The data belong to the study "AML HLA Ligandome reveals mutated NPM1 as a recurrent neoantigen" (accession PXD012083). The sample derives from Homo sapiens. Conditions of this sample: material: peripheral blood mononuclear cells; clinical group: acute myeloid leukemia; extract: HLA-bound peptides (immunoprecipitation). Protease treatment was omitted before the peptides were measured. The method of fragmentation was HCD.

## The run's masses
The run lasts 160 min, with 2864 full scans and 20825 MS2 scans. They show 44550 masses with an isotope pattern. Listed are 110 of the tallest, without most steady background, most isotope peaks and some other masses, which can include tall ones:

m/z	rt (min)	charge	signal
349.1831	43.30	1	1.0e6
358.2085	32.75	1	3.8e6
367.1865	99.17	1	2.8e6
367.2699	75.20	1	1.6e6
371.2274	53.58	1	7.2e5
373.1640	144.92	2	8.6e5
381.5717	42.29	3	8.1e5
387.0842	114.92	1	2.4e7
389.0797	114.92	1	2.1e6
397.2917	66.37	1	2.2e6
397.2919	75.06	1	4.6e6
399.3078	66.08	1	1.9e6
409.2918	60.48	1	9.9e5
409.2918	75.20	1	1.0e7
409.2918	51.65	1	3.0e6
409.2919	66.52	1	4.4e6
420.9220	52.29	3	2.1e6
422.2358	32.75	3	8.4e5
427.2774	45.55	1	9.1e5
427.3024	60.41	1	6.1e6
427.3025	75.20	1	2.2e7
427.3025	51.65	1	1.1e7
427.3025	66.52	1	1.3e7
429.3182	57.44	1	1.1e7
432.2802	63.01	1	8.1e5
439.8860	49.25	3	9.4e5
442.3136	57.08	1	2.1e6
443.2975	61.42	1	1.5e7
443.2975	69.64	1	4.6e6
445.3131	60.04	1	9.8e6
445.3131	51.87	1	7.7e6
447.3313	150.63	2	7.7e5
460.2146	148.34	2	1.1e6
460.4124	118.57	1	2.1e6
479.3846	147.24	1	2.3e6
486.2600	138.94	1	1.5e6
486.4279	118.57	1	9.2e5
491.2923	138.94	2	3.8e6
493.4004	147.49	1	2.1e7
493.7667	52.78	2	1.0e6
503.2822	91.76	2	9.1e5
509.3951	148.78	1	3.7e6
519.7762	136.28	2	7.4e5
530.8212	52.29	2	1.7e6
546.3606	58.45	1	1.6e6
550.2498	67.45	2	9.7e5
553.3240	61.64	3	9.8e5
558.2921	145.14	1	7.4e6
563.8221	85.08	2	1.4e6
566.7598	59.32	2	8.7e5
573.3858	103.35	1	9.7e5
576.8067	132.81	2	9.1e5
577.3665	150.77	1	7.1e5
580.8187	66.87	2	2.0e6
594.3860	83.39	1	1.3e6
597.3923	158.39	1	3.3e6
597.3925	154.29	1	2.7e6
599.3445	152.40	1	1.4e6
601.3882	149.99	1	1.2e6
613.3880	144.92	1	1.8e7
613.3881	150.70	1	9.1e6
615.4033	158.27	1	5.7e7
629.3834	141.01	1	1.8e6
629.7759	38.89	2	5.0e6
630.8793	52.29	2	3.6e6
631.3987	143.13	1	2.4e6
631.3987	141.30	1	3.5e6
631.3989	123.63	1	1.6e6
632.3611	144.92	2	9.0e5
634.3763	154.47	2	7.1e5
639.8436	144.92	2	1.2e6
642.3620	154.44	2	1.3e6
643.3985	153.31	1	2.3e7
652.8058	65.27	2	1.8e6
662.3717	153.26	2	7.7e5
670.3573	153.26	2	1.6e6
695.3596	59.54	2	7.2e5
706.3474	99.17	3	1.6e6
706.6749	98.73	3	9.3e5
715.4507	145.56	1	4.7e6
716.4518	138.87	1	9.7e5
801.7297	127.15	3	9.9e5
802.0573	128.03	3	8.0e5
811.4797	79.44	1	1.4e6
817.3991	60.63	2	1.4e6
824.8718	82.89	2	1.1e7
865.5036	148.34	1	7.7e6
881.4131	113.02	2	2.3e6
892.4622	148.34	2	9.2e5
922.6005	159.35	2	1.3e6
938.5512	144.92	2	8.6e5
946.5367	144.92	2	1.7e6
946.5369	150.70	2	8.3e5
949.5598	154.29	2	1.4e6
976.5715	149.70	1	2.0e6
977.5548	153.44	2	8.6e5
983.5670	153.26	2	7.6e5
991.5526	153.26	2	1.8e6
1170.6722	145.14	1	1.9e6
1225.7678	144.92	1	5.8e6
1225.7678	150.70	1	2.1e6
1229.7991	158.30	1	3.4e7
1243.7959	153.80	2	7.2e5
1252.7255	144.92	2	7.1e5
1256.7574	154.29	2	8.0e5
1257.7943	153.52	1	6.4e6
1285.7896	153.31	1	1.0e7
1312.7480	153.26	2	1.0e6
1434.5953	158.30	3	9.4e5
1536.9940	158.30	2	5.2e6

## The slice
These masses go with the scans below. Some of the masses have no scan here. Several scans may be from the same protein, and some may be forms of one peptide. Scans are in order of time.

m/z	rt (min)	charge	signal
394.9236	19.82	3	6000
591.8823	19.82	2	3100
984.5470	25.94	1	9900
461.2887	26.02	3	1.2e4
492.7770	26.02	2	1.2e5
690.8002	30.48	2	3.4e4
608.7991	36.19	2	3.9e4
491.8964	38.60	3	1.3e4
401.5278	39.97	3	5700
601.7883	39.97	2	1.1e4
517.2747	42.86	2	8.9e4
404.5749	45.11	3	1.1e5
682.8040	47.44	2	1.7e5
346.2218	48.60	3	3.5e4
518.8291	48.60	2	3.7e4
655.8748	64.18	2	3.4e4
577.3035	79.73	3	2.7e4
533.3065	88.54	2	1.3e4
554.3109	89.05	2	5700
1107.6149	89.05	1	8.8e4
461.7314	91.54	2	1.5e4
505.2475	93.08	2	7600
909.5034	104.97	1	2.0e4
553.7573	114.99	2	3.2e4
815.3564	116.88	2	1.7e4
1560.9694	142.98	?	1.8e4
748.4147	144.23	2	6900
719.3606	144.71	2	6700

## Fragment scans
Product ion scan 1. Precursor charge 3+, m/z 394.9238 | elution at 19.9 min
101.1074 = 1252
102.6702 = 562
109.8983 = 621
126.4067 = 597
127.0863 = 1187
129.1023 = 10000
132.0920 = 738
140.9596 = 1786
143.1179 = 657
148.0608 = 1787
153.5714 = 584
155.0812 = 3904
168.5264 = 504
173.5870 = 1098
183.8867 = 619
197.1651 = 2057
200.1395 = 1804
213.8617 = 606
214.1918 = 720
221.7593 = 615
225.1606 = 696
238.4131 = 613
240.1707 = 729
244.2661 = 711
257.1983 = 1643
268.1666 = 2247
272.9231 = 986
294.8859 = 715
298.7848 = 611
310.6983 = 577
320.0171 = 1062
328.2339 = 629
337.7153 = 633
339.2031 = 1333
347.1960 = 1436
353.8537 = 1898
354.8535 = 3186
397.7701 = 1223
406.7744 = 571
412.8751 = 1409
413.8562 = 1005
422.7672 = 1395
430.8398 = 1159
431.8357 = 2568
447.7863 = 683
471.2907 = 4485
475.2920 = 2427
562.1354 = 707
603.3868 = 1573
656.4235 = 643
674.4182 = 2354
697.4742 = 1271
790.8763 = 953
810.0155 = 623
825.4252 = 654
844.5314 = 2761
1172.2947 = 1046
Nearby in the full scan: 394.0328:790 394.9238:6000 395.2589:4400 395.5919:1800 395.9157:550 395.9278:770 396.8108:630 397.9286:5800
Match: KLPGIAKKKAE
Estimated confidence: high
Source protein: Reticulon-3 (RTN3, O95197)
Identified fragments:
* 148.0608 = y1 +E
* 347.1960 = y3 +KA
* 475.2920 = y4 +K
* 603.3868 = y5 +K
* 674.4182 = y6 +A
* 337.7153 = y6++
* 844.5314 = y8 +GI
* 422.7672 = y8++
* 471.2907 = y9++ +P
* 656.4235 = y6-H2O
* 225.1606 = b2-NH3
* 101.1074 = a1
* 214.1918 = a2
* 268.1666 = internal LPG
* 328.2339 = internal AKK
* 339.2031 = internal PGIA

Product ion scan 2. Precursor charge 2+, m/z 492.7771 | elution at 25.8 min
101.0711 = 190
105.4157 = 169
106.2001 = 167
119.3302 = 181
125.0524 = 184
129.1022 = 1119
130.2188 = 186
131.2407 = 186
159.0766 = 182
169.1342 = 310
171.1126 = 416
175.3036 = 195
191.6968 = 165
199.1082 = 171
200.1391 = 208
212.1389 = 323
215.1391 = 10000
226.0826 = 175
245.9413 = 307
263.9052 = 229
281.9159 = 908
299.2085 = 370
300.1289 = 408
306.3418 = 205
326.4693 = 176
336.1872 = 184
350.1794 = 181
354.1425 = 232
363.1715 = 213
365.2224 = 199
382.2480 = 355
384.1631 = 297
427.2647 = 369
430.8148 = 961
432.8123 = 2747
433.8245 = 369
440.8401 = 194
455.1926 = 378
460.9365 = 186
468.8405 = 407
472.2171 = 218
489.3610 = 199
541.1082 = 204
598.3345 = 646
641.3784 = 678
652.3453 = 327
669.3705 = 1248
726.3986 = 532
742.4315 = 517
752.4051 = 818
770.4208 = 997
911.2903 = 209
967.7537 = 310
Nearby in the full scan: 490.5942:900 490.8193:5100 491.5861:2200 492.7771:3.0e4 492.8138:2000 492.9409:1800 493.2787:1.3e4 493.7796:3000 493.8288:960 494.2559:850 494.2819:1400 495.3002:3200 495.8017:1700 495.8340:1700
Match: KAVQGGGATPV
Estimated confidence: high
Source protein: U1 small nuclear ribonucleoprotein A (SNRPA, P09012)
Identified fragments:
* 215.1391 = y2 +PV
* 200.1391 = b2 +KA
* 299.2085 = b3 +V
* 427.2647 = b4 +Q
* 598.3345 = b7 +GGG
* 669.3705 = b8 +A
* 770.4208 = b9 +T
* 652.3453 = b8-NH3
* 752.4051 = b9-H2O
* 641.3784 = a8
* 171.1126 = internal AV
* 199.1082 = internal TP
* 300.1289 = internal QGGG
* 101.0711 = Q immonium

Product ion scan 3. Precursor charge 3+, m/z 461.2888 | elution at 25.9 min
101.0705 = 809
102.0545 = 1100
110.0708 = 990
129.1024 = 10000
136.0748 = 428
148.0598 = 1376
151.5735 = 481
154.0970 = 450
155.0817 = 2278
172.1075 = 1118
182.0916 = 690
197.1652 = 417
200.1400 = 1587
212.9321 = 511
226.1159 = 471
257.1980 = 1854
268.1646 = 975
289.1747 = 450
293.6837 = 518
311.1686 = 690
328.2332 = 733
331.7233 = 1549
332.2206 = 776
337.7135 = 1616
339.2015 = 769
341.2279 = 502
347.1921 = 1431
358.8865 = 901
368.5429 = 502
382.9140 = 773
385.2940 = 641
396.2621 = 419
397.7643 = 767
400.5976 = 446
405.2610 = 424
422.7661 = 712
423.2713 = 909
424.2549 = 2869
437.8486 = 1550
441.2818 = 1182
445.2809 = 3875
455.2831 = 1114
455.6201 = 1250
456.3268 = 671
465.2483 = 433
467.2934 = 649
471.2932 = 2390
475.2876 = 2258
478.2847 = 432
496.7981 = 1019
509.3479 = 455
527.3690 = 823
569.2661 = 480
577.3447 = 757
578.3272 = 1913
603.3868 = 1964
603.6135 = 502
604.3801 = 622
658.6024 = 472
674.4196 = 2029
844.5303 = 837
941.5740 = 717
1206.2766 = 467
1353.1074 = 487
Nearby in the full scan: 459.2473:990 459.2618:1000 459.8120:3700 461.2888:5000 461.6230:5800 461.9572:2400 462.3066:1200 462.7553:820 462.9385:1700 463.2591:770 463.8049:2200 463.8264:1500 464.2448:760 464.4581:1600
Compared with scan 1, the neutral mass is about 199.10 Da heavier. Shared peaks include scan 1's y3, y4, y5, y6, y6++, y8, y8++ and y9++.
Match: QAKLPGIAKKKAE
Estimated confidence: high
Source protein: Reticulon-3 (RTN3, O95197)
Identified fragments:
* 148.0598 = y1 +E
* 347.1921 = y3 +KA
* 475.2876 = y4 +K
* 603.3868 = y5 +K
* 674.4196 = y6 +A
* 337.7135 = y6++
* 844.5303 = y8 +GI
* 422.7661 = y8++
* 941.5740 = y9 +P
* 471.2932 = y9++
* 441.2818 = b4
* 293.6837 = y5-NH3++
* 182.0916 = b2-H2O
* 311.1686 = b3-NH3
* 423.2713 = b4-H2O
* 424.2549 = b4-NH3
* 577.3447 = b6-H2O
* 578.3272 = b6-NH3
* 289.1747 = b6-H2O++
* 445.2809 = b9-H2O++
* 101.0705 = a1
* 172.1075 = a2
* 455.2831 = parent-H2O+++
* 155.0817 = internal PG
* 200.1400 = internal AK
* 257.1980 = internal KK
* 268.1646 = internal LPG
* 328.2332 = internal AKK
* 339.2015 = internal PGIA
* 385.2940 = internal KKK
* 396.2621 = internal KLPG
* 456.3268 = internal AKKK
* 102.0545 = E immonium
* 455.6201 = parent-H2O+++ 13C

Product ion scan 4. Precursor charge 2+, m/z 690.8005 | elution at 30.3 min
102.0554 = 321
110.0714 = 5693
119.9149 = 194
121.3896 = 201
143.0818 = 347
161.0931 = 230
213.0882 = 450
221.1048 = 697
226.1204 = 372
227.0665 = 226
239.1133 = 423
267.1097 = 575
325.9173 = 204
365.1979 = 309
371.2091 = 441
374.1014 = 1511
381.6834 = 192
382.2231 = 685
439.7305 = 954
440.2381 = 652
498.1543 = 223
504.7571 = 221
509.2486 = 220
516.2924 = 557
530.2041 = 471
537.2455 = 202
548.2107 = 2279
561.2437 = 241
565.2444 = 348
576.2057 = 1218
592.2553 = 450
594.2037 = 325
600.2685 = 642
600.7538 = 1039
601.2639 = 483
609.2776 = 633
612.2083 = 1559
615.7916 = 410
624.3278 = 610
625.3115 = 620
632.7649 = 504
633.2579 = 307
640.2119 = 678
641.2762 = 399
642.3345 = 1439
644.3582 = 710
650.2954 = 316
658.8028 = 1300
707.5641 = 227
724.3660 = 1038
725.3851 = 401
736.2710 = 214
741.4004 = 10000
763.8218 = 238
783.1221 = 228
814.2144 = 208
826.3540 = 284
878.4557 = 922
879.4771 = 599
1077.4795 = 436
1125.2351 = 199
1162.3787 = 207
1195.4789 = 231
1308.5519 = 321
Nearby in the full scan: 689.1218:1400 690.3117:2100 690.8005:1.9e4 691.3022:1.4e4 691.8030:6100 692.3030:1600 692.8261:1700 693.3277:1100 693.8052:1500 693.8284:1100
Match: (-17.03)-QDM(+15.99)EHPQRQNV
Estimated confidence: high
Source protein: Zyxin (ZYX, Q15942)
Identified fragments:
* 516.2924 = y4
* 644.3582 = y5 +Q
* 741.4004 = y6 +P
* 371.2091 = y6++
* 878.4557 = y7 +H
* 439.7305 = y7++
* 227.0665 = b2 +(-17.03)-QD
* 374.1014 = b3 +M(+15.99)
* 640.2119 = b5 +EH
* 724.3660 = y6-NH3
* 576.2057 = b5-CH4SO
* 612.2083 = a5
* 658.8028 = parent-CH4SO++
* 226.1204 = internal PQ
* 239.1133 = internal EH-CO
* 267.1097 = internal EH
* 382.2231 = internal PQR
* 102.0554 = E immonium
* 110.0714 = H immonium

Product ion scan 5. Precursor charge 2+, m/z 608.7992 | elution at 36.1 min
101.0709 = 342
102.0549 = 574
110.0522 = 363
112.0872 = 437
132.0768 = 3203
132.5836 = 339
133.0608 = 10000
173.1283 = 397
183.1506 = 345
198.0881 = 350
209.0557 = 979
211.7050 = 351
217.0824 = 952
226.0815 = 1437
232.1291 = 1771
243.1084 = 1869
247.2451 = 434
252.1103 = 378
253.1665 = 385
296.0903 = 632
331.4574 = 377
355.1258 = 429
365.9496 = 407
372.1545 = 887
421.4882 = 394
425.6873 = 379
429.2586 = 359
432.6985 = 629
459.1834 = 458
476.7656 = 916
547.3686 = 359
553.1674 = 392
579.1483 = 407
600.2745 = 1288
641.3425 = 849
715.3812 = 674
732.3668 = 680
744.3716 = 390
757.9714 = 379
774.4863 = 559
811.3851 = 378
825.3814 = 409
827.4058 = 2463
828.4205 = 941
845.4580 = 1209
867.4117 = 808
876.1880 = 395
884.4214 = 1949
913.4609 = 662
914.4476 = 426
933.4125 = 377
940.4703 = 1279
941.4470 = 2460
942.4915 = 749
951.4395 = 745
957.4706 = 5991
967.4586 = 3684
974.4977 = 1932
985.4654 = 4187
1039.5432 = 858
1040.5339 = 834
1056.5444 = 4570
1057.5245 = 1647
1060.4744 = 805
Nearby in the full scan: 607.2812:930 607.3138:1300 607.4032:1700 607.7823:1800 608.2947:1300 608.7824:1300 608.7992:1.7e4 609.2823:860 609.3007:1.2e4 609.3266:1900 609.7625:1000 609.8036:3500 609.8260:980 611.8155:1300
Match: NQELRADGTVN
Estimated confidence: high
Source protein: Apolipoprotein D (APOD, P05090)
Identified fragments:
* 133.0608 = y1 +N
* 232.1291 = y2 +V
* 732.3668 = y7
* 845.4580 = y8 +L
* 974.4977 = y9 +E
* 243.1084 = b2 +NQ
* 372.1545 = b3 +E
* 641.3425 = b5 +LR
* 827.4058 = b7 +AD
* 884.4214 = b8 +G
* 985.4654 = b9 +T
* 828.4205 = y8-NH3
* 957.4706 = y9-NH3
* 226.0815 = b2-NH3
* 355.1258 = b3-NH3
* 867.4117 = b8-NH3
* 967.4586 = b9-H2O
* 600.2745 = parent-NH3++
* 101.0709 = Q immonium
* 102.0549 = E immonium
* 112.0872 = R-NH3 immonium

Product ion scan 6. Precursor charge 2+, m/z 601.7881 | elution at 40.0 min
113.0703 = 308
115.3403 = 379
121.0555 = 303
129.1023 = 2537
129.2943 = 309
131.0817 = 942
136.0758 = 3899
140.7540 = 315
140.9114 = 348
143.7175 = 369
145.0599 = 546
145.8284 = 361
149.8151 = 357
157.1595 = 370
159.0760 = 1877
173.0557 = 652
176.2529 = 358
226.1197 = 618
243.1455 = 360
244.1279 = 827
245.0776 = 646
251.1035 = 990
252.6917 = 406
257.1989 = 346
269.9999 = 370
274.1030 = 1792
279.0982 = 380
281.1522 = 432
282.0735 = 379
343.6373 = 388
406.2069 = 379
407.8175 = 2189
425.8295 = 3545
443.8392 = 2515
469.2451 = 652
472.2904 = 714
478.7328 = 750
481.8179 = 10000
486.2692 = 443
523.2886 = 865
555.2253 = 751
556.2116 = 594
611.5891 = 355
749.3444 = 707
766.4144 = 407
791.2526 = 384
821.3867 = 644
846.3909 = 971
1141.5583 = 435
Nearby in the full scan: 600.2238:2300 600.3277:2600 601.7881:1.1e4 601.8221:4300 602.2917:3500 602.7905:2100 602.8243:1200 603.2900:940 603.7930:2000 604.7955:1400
Match: TGDYDKKNYV
Estimated confidence: fairly high
Source protein: Claudin-5 (CLDN5, O00501)
Identified fragments:
* 281.1522 = y2 +YV
* 523.2886 = y4 +KN
* 766.4144 = y6 +DK
* 159.0760 = b2 +TG
* 274.1030 = b3 +D
* 131.0817 = a2
* 406.2069 = internal KNY
* 486.2692 = internal DKKN
* 136.0758 = Y immonium

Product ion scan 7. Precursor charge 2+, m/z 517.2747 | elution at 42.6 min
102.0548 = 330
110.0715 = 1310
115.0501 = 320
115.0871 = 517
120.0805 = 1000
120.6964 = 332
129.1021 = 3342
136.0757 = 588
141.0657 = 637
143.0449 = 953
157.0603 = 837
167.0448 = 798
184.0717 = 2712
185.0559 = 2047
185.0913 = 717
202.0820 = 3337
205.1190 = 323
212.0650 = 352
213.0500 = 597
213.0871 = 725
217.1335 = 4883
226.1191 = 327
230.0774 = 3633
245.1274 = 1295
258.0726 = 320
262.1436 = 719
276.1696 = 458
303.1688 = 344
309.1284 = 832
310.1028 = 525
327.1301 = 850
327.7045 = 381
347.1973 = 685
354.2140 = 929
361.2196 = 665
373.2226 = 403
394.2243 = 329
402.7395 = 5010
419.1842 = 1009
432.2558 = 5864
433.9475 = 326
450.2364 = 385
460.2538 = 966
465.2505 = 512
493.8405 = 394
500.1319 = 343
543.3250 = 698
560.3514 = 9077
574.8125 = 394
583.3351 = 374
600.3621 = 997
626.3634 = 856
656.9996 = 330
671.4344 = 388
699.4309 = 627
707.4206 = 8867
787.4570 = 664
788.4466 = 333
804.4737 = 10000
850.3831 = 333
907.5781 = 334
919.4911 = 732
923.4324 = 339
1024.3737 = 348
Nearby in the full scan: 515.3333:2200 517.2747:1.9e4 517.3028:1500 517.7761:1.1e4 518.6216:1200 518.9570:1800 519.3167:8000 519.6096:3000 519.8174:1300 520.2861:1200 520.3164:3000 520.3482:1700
Match: NDPFKARVS
Estimated confidence: high
Source protein: Zyxin (ZYX, Q15942)
Identified fragments:
* 205.1190 = y2 +VS
* 361.2196 = y3 +R
* 432.2558 = y4 +A
* 560.3514 = y5 +K
* 707.4206 = y6 +F
* 354.2140 = y6++
* 804.4737 = y7 +P
* 402.7395 = y7++
* 460.2538 = y8++ +D
* 230.0774 = b2 +ND
* 327.1301 = b3 +P
* 543.3250 = y5-NH3
* 394.2243 = y7-NH3++
* 212.0650 = b2-H2O
* 213.0500 = b2-NH3
* 310.1028 = b3-NH3
* 202.0820 = a2
* 185.0913 = internal DP-CO
* 213.0871 = internal DP
* 217.1335 = internal PF-CO
* 245.1274 = internal PF
* 276.1696 = internal FK
* 373.2226 = internal PFK
* 600.3621 = internal PFKAR
* 699.4309 = internal PFKARV
* 120.0805 = F immonium

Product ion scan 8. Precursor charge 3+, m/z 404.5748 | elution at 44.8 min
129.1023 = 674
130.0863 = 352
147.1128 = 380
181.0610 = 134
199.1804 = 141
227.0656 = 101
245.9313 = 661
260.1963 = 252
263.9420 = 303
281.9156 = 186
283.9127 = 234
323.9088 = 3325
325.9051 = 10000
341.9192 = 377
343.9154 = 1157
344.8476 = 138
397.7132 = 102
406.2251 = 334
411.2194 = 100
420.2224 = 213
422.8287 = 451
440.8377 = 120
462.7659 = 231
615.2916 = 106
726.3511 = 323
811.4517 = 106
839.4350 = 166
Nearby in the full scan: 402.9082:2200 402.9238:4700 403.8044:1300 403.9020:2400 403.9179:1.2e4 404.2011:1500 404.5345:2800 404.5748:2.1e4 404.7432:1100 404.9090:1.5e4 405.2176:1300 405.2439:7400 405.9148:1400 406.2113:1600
Match: (-17.03)-QDNTRKIIIK
Estimated confidence: fairly high
Source protein: Prolactin-inducible protein (PIP, P12273)
Identified fragments:
* 147.1128 = y1 +K
* 260.1963 = y2 +I
* 227.0656 = b2 +(-17.03)-QD
* 726.3511 = b6
* 839.4350 = b7 +I
* 420.2224 = b7++
* 129.1023 = y1-H2O
* 130.0863 = y1-NH3
* 411.2194 = b7-H2O++

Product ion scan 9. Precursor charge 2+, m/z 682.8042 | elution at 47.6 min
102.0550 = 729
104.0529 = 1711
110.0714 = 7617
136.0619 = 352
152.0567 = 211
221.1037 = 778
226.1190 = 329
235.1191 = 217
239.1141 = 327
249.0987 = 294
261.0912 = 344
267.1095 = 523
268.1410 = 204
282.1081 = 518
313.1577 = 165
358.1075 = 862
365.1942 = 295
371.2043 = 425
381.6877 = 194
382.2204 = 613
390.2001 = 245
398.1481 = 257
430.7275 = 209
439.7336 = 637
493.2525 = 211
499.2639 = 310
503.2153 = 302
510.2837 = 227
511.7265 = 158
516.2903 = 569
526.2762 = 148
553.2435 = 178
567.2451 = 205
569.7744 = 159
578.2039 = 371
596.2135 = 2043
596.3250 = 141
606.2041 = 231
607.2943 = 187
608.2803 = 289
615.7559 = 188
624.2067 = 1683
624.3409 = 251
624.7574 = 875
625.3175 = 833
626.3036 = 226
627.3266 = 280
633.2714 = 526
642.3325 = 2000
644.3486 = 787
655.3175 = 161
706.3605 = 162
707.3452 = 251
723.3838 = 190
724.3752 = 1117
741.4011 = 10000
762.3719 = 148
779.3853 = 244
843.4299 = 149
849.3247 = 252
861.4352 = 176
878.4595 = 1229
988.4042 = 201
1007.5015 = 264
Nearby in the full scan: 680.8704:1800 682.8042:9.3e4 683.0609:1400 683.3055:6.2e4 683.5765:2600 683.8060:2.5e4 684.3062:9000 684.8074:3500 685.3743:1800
Relative to scan 4, this peptide measures about 15.99 Da lighter. The peaks in common include scan 4's y4, y5, y6, y6++, y7 and y7++. Shifted by that mass: scan 4's b3 to 358.1075, b5 to 624.2067.
Match: (-17.03)-QDMEHPQRQNV
Estimated confidence: high
Source protein: Zyxin (ZYX, Q15942)
Identified fragments:
* 516.2903 = y4
* 644.3486 = y5 +Q
* 741.4011 = y6 +P
* 371.2043 = y6++
* 878.4595 = y7 +H
* 439.7336 = y7++
* 1007.5015 = y8 +E
* 569.7744 = y9++ +M
* 358.1075 = b3 +(-17.03)-QDM
* 624.2067 = b5 +EH
* 849.3247 = b7 +PQ
* 503.2153 = b8++ +R
* 567.2451 = b9++ +Q
* 499.2639 = y4-NH3
* 627.3266 = y5-NH3
* 724.3752 = y6-NH3
* 861.4352 = y7-NH3
* 606.2041 = b5-H2O
* 988.4042 = b8-NH3
* 615.7559 = b10-NH3++
* 596.2135 = a5
* 226.1190 = internal PQ
* 235.1191 = internal HP
* 239.1141 = internal EH-CO
* 249.0987 = internal EH-H2O
* 261.0912 = internal ME
* 267.1095 = internal EH
* 382.2204 = internal PQR
* 398.1481 = internal MEH
* 102.0550 = E immonium
* 104.0529 = M immonium
* 110.0714 = H immonium

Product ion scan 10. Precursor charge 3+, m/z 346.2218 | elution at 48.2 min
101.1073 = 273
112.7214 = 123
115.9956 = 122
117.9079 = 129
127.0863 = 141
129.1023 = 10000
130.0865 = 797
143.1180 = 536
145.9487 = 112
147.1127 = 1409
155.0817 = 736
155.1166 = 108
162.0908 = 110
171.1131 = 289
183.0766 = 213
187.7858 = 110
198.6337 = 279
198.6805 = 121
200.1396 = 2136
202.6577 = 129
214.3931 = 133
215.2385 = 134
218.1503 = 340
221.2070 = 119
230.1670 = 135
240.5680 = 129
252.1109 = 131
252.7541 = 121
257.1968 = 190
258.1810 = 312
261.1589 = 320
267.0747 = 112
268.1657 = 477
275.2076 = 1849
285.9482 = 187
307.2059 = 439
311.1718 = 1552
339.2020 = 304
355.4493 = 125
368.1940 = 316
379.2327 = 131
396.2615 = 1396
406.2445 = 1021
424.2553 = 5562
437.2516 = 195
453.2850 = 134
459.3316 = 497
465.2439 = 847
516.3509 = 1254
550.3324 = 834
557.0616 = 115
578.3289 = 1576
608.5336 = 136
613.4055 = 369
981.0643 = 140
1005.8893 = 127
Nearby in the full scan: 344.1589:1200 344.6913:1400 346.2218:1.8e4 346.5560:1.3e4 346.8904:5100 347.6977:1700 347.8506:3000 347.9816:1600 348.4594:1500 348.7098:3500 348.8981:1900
Match: (-17.03)-QAKLPGIAKK
Estimated confidence: high
Source protein: Reticulon-3 (RTN3, O95197)
Identified fragments:
* 147.1127 = y1 +K
* 275.2076 = y2 +K
* 459.3316 = y4 +IA
* 230.1670 = y4++
* 516.3509 = y5 +G
* 613.4055 = y6 +P
* 307.2059 = y6++
* 183.0766 = b2 +(-17.03)-QA
* 311.1718 = b3 +K
* 424.2553 = b4 +L
* 261.1589 = b5++ +P
* 578.3289 = b6 +G
* 129.1023 = y1-H2O
* 130.0865 = y1-NH3
* 257.1968 = y2-H2O
* 258.1810 = y2-NH3
* 406.2445 = b4-H2O
* 155.0817 = a2
* 396.2615 = a4
* 550.3324 = a6
* 143.1180 = internal GI-CO
* 171.1131 = internal GI
* 200.1396 = internal AK
* 268.1657 = internal LPG
* 339.2020 = internal PGIA
* 101.1073 = K immonium

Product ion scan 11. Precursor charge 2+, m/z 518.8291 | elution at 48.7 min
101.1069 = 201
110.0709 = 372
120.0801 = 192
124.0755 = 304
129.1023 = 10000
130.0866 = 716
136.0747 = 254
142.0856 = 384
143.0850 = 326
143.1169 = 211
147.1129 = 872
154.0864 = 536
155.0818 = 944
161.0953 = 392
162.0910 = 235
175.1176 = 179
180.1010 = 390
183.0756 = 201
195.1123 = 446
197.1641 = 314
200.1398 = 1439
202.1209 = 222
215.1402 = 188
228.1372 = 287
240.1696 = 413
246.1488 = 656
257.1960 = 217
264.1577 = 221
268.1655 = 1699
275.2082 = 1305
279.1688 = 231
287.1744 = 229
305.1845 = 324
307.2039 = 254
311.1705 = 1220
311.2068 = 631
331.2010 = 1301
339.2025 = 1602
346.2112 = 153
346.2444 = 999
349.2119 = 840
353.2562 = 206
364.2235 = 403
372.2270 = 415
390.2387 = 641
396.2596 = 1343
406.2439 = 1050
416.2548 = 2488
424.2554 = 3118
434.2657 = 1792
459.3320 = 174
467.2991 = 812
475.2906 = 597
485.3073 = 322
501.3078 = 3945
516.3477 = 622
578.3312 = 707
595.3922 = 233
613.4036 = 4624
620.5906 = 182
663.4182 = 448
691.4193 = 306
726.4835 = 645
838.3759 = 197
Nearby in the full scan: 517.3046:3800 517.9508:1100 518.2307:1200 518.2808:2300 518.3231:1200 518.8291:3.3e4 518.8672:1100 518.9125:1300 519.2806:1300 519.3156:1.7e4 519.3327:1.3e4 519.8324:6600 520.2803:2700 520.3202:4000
The same neutral mass as scan 10, at another charge and at about the same time. Shared peaks include scan 10's b4, b6, y1, y2, y4, y5, y6 and y6++.
Match: (-17.03)-QAKLPGIAKK
Estimated confidence: high
Source protein: Reticulon-3 (RTN3, O95197)
Identified fragments:
* 147.1129 = y1 +K
* 275.2082 = y2 +K
* 346.2444 = y3 +A
* 459.3320 = y4 +I
* 516.3477 = y5 +G
* 613.4036 = y6 +P
* 307.2039 = y6++
* 726.4835 = y7 +L
* 183.0756 = b2 +(-17.03)-QA
* 311.1705 = b3 +K
* 424.2554 = b4 +L
* 578.3312 = b6 +PG
* 691.4193 = b7 +I
* 346.2112 = b7++
* 129.1023 = y1-H2O
* 130.0866 = y1-NH3
* 257.1960 = y2-H2O
* 406.2439 = b4-H2O
* 155.0818 = a2
* 396.2596 = a4
* 663.4182 = a7
* 268.1655 = internal LPG
* 339.2025 = internal PGIA
* 467.2991 = internal PGIAK
* 101.1069 = K immonium

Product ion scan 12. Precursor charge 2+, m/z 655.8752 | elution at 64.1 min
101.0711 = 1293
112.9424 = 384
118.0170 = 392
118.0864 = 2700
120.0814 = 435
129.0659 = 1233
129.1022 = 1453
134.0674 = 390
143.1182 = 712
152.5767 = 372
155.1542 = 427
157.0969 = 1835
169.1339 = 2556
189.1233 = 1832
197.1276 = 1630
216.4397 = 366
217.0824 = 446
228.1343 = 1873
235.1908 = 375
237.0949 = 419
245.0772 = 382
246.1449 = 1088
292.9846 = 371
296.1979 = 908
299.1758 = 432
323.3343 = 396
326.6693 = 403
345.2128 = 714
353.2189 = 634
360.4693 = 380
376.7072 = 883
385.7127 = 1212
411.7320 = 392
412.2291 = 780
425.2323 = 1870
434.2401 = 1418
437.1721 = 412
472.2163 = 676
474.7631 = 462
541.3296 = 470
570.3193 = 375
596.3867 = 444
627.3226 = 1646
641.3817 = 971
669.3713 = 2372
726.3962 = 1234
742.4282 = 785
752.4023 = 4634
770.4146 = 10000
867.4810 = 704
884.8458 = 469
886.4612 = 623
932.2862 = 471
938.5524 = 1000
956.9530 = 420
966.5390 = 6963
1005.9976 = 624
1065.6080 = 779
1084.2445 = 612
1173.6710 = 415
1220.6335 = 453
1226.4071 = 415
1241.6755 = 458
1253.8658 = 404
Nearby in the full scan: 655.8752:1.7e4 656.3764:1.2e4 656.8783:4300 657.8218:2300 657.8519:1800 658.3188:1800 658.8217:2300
Against scan 2, this peptide measures about 326.20 Da heavier. Shared peaks include that scan's b8 and b9. Moved by the same mass: that scan's y2 to 541.3296 (y6 here).
Match: KAVQGGGATPVVGAV
Estimated confidence: high
Source protein: U1 small nuclear ribonucleoprotein A (SNRPA, P09012)
Identified fragments:
* 118.0864 = y1 +V
* 189.1233 = y2 +A
* 246.1449 = y3 +G
* 345.2128 = y4 +V
* 541.3296 = y6 +PV
* 669.3713 = b8
* 770.4146 = b9 +T
* 385.7127 = b9++
* 867.4810 = b10 +P
* 434.2401 = b10++
* 966.5390 = b11 +V
* 1065.6080 = b12 +V
* 228.1343 = y3-H2O
* 326.6693 = b8-NH3++
* 752.4023 = b9-H2O
* 376.7072 = b9-H2O++
* 425.2323 = b10-H2O++
* 474.7631 = b11-H2O++
* 129.0659 = internal GA
* 129.1022 = internal VG-CO
* 157.0969 = internal VG
* 169.1339 = internal PV-CO
* 197.1276 = internal PV
* 296.1979 = internal PVV
* 353.2189 = internal PVVG
* 101.0711 = Q immonium

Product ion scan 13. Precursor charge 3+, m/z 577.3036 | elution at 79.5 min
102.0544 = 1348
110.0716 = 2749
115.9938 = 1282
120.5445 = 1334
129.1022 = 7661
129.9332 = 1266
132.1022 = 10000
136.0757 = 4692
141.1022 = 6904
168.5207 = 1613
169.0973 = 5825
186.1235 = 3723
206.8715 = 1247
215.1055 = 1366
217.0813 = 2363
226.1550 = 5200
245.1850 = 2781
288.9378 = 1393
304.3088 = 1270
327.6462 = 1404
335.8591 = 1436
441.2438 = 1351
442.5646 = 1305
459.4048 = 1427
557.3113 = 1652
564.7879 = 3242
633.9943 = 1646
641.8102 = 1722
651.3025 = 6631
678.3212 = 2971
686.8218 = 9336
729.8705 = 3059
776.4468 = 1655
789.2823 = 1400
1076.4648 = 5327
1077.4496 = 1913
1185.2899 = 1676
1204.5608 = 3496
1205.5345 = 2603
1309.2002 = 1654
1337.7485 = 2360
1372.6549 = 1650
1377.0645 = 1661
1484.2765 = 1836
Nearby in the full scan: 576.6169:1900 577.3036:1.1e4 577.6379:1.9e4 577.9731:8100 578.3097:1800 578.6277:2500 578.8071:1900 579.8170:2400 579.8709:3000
Match: APKGSSKQQSEEDLLL
Estimated confidence: fairly high
Source protein: Translocon-associated protein subunit gamma (SSR3, Q9UNL2)
Identified fragments:
* 132.1022 = y1 +L
* 245.1850 = y2 +L
* 169.0973 = b2 +AP
* 441.2438 = b5 +KGS
* 564.7879 = b11++
* 686.8218 = b13++ +ED
* 141.1022 = a2
* 102.0544 = E immonium

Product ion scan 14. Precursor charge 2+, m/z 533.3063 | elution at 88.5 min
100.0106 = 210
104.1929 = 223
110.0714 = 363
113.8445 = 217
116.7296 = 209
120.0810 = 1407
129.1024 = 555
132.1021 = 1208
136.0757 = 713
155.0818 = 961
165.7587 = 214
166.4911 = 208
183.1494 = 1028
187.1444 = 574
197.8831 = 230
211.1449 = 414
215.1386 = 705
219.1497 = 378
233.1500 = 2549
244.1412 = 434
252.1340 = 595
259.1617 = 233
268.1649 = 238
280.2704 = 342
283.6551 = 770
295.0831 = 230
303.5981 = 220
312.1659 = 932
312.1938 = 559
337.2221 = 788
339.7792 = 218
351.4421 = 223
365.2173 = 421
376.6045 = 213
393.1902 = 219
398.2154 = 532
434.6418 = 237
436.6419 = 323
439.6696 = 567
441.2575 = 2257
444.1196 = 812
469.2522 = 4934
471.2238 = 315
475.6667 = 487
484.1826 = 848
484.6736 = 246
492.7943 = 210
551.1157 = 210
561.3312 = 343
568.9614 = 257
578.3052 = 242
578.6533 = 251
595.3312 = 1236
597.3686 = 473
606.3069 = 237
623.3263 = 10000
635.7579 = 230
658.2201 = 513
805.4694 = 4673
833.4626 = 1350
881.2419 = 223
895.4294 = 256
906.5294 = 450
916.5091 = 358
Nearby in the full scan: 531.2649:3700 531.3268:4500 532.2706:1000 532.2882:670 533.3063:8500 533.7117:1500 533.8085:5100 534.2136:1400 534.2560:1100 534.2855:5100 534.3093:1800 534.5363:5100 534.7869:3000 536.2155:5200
Match: RSPGAPGPLTL
Estimated confidence: high
Source protein: Zyxin (ZYX, Q15942)
Identified fragments:
* 132.1021 = y1 +L
* 233.1500 = y2 +T
* 244.1412 = b2 +RS
* 398.2154 = b4 +PG
* 469.2522 = b5 +A
* 283.6551 = b6++ +P
* 623.3263 = b7 +G
* 312.1659 = b7++
* 833.4626 = b9 +PL
* 215.1386 = y2-H2O
* 916.5091 = b10-H2O
* 441.2575 = a5
* 595.3312 = a7
* 805.4694 = a9
* 155.0818 = internal PG
* 183.1494 = internal PL-CO
* 211.1449 = internal PL
* 252.1340 = internal PGP
* 268.1649 = internal GPL
* 312.1938 = internal PLT
* 365.2173 = internal PGPL

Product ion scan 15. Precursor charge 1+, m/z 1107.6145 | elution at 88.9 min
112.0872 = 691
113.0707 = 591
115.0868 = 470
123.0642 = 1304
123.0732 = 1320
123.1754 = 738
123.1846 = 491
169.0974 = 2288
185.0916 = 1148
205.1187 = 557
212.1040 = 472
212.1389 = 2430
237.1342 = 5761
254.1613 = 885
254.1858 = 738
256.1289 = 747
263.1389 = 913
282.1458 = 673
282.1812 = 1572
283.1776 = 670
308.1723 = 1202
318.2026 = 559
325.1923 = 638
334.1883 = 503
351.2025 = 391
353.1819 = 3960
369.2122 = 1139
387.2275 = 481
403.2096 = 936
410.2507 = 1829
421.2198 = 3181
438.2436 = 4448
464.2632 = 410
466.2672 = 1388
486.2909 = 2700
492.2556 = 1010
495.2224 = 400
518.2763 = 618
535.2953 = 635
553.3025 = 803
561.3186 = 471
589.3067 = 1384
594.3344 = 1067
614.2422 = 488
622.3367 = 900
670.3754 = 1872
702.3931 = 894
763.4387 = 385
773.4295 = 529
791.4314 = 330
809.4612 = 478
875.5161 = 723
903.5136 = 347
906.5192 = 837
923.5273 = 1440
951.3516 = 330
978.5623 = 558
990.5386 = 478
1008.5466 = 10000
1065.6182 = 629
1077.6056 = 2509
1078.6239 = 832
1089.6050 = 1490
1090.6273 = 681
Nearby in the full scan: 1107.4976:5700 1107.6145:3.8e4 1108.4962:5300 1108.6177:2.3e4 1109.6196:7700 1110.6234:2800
Match: (+42.01)-AAPRPSPAISV
Estimated confidence: high
Source protein: Zyxin (ZYX, Q15942)
Identified fragments:
* 205.1187 = y2 +SV
* 318.2026 = y3 +I
* 486.2909 = y5 +PA
* 670.3754 = y7 +PS
* 923.5273 = y9 +PR
* 185.0916 = b2 +(+42.01)-AA
* 282.1458 = b3 +P
* 438.2436 = b4 +R
* 535.2953 = b5 +P
* 622.3367 = b6 +S
* 903.5136 = b9 +PAI
* 990.5386 = b10 +S
* 809.4612 = y8-NH3
* 906.5192 = y9-NH3
* 518.2763 = b5-NH3
* 410.2507 = a4
* 594.3344 = a6
* 1089.6050 = parent-H2O
* 256.1289 = internal SPA
* 282.1812 = internal PAI
* 353.1819 = internal PSPA
* 369.2122 = internal SPAI
* 466.2672 = internal PSPAI
* 112.0872 = R-NH3 immonium

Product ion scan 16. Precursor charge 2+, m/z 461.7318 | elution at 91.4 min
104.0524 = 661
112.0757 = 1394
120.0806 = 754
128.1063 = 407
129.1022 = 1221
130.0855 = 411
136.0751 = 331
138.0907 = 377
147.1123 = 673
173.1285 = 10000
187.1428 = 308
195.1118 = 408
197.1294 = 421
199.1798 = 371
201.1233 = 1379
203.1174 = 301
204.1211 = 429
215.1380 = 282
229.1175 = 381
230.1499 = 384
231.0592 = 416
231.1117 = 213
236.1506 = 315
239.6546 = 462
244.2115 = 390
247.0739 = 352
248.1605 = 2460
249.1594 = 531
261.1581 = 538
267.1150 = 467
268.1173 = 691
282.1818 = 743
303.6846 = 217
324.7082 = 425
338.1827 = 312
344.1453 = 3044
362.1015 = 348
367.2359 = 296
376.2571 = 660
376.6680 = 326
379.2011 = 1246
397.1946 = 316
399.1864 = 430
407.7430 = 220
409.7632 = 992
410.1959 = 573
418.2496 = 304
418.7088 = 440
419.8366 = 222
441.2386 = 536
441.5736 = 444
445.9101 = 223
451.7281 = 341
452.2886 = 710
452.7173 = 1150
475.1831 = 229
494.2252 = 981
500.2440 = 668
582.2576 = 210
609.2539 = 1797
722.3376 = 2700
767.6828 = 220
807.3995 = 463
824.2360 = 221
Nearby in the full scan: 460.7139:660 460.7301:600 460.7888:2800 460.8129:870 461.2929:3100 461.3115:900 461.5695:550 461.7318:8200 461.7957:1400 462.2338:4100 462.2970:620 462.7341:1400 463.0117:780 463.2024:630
Match: SLLDDMTK
Estimated confidence: high
Source protein: Zyxin (ZYX, Q15942)
Identified fragments:
* 147.1123 = y1 +K
* 248.1605 = y2 +T
* 379.2011 = y3 +M
* 494.2252 = y4 +D
* 609.2539 = y5 +D
* 722.3376 = y6 +L
* 201.1233 = b2 +SL
* 129.1022 = y1-H2O
* 130.0855 = y1-NH3
* 230.1499 = y2-H2O
* 173.1285 = a2
* 229.1175 = internal LD
* 231.0592 = internal DD
* 247.0739 = internal DM
* 344.1453 = internal LDD
* 362.1015 = internal DDM
* 475.1831 = internal LDDM
* 104.0524 = M immonium

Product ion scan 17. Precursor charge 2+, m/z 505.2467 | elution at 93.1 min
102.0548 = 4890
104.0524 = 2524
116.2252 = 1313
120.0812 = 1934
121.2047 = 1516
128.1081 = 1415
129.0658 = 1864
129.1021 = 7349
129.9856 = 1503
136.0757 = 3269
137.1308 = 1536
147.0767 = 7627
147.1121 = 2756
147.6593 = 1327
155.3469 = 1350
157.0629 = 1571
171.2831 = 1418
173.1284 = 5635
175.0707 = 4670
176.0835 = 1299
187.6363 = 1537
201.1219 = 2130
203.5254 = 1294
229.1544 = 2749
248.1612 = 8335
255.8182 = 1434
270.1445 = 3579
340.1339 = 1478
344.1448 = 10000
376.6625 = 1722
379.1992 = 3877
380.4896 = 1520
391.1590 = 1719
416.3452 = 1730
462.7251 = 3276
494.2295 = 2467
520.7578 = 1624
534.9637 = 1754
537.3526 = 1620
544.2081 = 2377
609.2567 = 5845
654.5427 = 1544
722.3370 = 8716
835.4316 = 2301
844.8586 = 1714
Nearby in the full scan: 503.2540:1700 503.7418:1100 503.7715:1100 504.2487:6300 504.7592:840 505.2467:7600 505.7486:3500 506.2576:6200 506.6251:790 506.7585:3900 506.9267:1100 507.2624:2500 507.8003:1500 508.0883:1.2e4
Compared with scan 16, the neutral mass is about 87.03 Da heavier. Shared peaks include that scan's y1, y2, y3, y4, y5 and y6.
Match: SSLLDDMTK
Estimated confidence: high
Source protein: Zyxin (ZYX, Q15942)
Identified fragments:
* 147.1121 = y1 +K
* 248.1612 = y2 +T
* 379.1992 = y3 +M
* 494.2295 = y4 +D
* 609.2567 = y5 +D
* 722.3370 = y6 +L
* 835.4316 = y7 +L
* 175.0707 = b2 +SS
* 129.1021 = y1-H2O
* 157.0629 = b2-H2O
* 270.1445 = b3-H2O
* 147.0767 = a2
* 173.1284 = internal SL-CO
* 201.1219 = internal SL
* 344.1448 = internal LDD
* 104.0524 = M immonium

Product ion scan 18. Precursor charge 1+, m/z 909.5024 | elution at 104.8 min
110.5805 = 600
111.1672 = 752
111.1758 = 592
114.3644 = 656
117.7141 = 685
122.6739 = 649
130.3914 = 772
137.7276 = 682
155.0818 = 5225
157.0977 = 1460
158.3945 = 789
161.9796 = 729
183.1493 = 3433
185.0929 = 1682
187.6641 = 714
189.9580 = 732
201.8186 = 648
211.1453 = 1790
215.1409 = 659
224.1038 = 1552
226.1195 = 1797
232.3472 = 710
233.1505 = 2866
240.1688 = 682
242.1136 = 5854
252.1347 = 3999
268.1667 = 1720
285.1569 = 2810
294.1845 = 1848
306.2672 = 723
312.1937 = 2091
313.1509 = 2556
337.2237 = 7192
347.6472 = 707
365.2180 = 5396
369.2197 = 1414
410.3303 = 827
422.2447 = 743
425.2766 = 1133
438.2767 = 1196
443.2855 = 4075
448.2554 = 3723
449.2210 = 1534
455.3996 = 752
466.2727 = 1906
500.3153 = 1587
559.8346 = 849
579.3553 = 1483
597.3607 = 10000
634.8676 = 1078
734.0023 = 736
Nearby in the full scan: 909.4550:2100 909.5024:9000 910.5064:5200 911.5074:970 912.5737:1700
Against scan 14, this peptide measures about 156.10 Da lighter. Recurring here: that scan's y2. Shifted by that mass: scan 14's b4 to 242.1136 (b3 here), b5 to 313.1509 (b4 here).
Match: SPGAPGPLTL
Estimated confidence: high
Source protein: Zyxin (ZYX, Q15942)
Identified fragments:
* 233.1505 = y2 +TL
* 443.2855 = y4 +PL
* 500.3153 = y5 +G
* 597.3607 = y6 +P
* 185.0929 = b2 +SP
* 242.1136 = b3 +G
* 313.1509 = b4 +A
* 215.1409 = y2-H2O
* 425.2766 = y4-H2O
* 579.3553 = y6-H2O
* 449.2210 = b6-H2O
* 157.0977 = a2
* 285.1569 = a4
* 226.1195 = internal PGA
* 252.1347 = internal PGP
* 268.1667 = internal GPL
* 312.1937 = internal PLT
* 365.2180 = internal PGPL

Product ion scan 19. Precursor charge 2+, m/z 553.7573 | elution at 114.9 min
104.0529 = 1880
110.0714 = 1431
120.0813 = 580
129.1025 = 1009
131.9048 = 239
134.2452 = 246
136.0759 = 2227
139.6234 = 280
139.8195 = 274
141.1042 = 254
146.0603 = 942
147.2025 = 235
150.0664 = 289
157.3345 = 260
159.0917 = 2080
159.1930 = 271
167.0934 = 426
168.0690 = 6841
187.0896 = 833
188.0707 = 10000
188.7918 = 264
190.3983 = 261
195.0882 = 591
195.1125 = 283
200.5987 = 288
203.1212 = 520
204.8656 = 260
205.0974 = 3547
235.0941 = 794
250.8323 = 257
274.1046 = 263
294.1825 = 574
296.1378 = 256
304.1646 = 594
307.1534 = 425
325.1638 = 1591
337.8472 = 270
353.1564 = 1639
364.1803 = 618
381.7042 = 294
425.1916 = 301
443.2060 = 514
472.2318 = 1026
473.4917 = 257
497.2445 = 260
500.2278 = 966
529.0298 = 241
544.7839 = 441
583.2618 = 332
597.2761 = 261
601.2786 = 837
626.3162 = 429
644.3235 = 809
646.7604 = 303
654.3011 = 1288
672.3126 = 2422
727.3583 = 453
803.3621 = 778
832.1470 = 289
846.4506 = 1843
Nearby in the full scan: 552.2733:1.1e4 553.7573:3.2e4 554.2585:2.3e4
Match: GTGHFTAMVW
Estimated confidence: high
Source protein: Golgi-associated plant pathogenesis-related protein 1 (GLIPR2, Q9H4G4)
Identified fragments:
* 205.0974 = y1 +W
* 304.1646 = y2 +V
* 353.1564 = b4
* 500.2278 = b5 +F
* 601.2786 = b6 +T
* 672.3126 = b7 +A
* 803.3621 = b8 +M
* 583.2618 = b6-H2O
* 654.3011 = b7-H2O
* 325.1638 = a4
* 472.2318 = a5
* 296.1378 = internal TGH
* 443.2060 = internal TGHF
* 104.0529 = M immonium
* 110.0714 = H immonium
* 120.0813 = F immonium
* 159.0917 = W immonium

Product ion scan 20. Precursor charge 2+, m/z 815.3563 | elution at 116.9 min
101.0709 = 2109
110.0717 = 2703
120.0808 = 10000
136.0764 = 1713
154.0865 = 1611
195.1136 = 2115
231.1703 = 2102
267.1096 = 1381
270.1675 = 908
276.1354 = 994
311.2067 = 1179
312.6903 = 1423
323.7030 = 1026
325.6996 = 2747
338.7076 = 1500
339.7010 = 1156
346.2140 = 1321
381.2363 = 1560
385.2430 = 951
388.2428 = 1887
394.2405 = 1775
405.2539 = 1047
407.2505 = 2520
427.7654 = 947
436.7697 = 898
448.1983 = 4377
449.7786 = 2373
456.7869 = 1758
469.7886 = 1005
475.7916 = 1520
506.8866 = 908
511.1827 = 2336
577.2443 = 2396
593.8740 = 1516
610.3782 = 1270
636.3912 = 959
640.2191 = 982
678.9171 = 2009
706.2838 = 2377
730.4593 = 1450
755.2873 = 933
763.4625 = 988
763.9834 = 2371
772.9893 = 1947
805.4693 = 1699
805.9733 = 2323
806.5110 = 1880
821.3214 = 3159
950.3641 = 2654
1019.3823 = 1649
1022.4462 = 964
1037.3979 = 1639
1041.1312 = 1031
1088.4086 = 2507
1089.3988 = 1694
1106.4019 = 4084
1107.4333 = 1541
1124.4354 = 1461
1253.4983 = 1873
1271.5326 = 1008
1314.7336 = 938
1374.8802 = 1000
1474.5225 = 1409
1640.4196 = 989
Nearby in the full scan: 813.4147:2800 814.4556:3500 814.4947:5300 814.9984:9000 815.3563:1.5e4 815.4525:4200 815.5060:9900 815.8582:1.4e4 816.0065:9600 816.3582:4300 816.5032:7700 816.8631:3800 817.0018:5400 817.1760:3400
Match: YFHEEDESSFQLV
Estimated confidence: high
Source protein: Eukaryotic translation initiation factor 3 subunit D (EIF3D, O15371)
Identified fragments:
* 231.1703 = y2 +LV
* 448.1983 = b3 +YFH
* 577.2443 = b4 +E
* 706.2838 = b5 +E
* 821.3214 = b6 +D
* 950.3641 = b7 +E
* 1037.3979 = b8 +S
* 1124.4354 = b9 +S
* 1019.3823 = b8-H2O
* 1106.4019 = b9-H2O
* 1253.4983 = b10-H2O
* 511.1827 = internal HEED
* 101.0709 = Q immonium
* 110.0717 = H immonium
* 120.0808 = F immonium
* 136.0764 = Y immonium

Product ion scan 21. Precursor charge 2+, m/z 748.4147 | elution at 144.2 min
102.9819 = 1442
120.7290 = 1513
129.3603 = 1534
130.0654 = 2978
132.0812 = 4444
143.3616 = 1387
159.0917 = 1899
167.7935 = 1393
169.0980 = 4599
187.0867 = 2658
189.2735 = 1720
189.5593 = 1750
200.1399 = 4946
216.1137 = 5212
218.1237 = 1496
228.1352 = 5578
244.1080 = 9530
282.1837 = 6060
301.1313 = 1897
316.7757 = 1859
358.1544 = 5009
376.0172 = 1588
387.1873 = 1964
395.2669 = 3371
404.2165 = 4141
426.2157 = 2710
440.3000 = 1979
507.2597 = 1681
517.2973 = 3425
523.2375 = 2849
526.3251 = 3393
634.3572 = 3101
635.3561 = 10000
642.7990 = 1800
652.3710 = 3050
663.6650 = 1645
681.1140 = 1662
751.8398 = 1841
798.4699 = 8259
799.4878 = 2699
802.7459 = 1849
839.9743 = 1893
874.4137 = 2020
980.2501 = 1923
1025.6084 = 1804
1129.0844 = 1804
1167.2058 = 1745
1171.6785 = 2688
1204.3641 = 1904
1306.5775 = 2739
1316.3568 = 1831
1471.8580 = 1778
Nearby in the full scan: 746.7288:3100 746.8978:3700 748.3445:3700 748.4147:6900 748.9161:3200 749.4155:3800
Match: GWNINIPALLQEK
Estimated confidence: high
Source protein: WD repeat-containing protein 37 (WDR37, Q9Y2I8)
Identified fragments:
* 404.2165 = y3 +QEK
* 517.2973 = y4 +L
* 798.4699 = y7 +PAL
* 1025.6084 = y9 +NI
* 244.1080 = b2 +GW
* 358.1544 = b3 +N
* 387.1873 = y3-NH3
* 216.1137 = a2
* 282.1837 = internal IPA
* 395.2669 = internal IPAL
* 652.3710 = internal PALLQE
* 159.0917 = W immonium

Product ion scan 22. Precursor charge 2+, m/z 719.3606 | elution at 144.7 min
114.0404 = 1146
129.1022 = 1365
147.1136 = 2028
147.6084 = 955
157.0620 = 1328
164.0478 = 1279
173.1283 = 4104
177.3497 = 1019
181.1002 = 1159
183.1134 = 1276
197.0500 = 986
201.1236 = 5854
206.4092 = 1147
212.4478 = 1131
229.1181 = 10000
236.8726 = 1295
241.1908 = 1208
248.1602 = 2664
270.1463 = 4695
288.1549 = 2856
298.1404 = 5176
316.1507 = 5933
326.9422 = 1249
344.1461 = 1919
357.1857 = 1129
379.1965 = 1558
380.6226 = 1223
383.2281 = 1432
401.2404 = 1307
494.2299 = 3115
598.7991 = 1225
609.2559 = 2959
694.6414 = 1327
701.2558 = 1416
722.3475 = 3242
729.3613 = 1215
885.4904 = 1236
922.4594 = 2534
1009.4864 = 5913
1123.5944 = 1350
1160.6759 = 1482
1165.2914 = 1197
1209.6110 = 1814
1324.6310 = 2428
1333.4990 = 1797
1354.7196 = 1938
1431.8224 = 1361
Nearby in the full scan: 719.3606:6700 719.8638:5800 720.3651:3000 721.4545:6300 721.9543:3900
Relative to scan 17, the neutral mass is about 428.23 Da heavier. Recurring here: that scan's y1, y2, y3, y4, y5 and y6.
Match: IDSLSSLLDDMTK
Estimated confidence: high
Source protein: Zyxin (ZYX, Q15942)
Identified fragments:
* 147.1136 = y1 +K
* 248.1602 = y2 +T
* 379.1965 = y3 +M
* 494.2299 = y4 +D
* 609.2559 = y5 +D
* 722.3475 = y6 +L
* 922.4594 = y8 +SL
* 1009.4864 = y9 +S
* 1209.6110 = y11 +SL
* 1324.6310 = y12 +D
* 229.1181 = b2 +ID
* 316.1507 = b3 +S
* 129.1022 = y1-H2O
* 298.1404 = b3-H2O
* 201.1236 = a2
* 288.1549 = a3
* 344.1461 = internal LDD
* 401.2404 = internal LSSL

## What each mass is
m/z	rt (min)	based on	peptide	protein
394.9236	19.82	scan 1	KLPGIAKKKAE	RTN3
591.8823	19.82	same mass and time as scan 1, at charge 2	KLPGIAKKKAE	RTN3
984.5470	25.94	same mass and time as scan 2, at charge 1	KAVQGGGATPV	SNRPA
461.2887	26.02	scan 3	QAKLPGIAKKKAE	RTN3
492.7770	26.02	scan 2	KAVQGGGATPV	SNRPA
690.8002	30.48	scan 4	(-17.03)-QDM(+15.99)EHPQRQNV	ZYX
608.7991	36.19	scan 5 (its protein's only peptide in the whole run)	NQELRADGTVN	APOD (rests on one peptide)
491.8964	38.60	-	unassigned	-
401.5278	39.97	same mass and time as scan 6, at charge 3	TGDYDKKNYV	CLDN5
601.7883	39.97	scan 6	TGDYDKKNYV	CLDN5
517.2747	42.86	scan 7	NDPFKARVS	ZYX
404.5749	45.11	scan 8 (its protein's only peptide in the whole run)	(-17.03)-QDNTRKIIIK	PIP (rests on one peptide)
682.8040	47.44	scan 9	(-17.03)-QDMEHPQRQNV	ZYX
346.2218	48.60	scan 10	(-17.03)-QAKLPGIAKK	RTN3
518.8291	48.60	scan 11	(-17.03)-QAKLPGIAKK	RTN3
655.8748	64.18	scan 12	KAVQGGGATPVVGAV	SNRPA
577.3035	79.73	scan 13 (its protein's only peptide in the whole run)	APKGSSKQQSEEDLLL	SSR3 (rests on one peptide)
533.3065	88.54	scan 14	RSPGAPGPLTL	ZYX
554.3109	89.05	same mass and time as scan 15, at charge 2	(+42.01)-AAPRPSPAISV	ZYX
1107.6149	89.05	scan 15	(+42.01)-AAPRPSPAISV	ZYX
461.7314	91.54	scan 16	SLLDDMTK	ZYX
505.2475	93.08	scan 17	SSLLDDMTK	ZYX
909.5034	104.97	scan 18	SPGAPGPLTL	ZYX
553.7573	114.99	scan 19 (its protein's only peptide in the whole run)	GTGHFTAMVW	GLIPR2 (rests on one peptide)
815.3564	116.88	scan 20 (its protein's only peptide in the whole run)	YFHEEDESSFQLV	EIF3D (rests on one peptide)
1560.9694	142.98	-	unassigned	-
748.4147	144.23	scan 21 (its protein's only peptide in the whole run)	GWNINIPALLQEK	WDR37 (rests on one peptide)
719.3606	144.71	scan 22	IDSLSSLLDDMTK	ZYX

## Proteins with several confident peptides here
- Scans 1, 3, 10 and 11: 3 peptides of Reticulon-3 (RTN3, O95197). These scans cover residues 1020-1032 of its 1032 residues.
- Scans 2 and 12: 2 peptides of U1 small nuclear ribonucleoprotein A (SNRPA, P09012). These scans cover residues 123-137 of its 282 residues.
- Scans 4, 7, 9, 14, 15, 16, 17, 18 and 22: 8 peptides of Zyxin (ZYX, Q15942). These scans cover residues 2-12, 148-169, 343-353 and 368-378 of its 572 residues.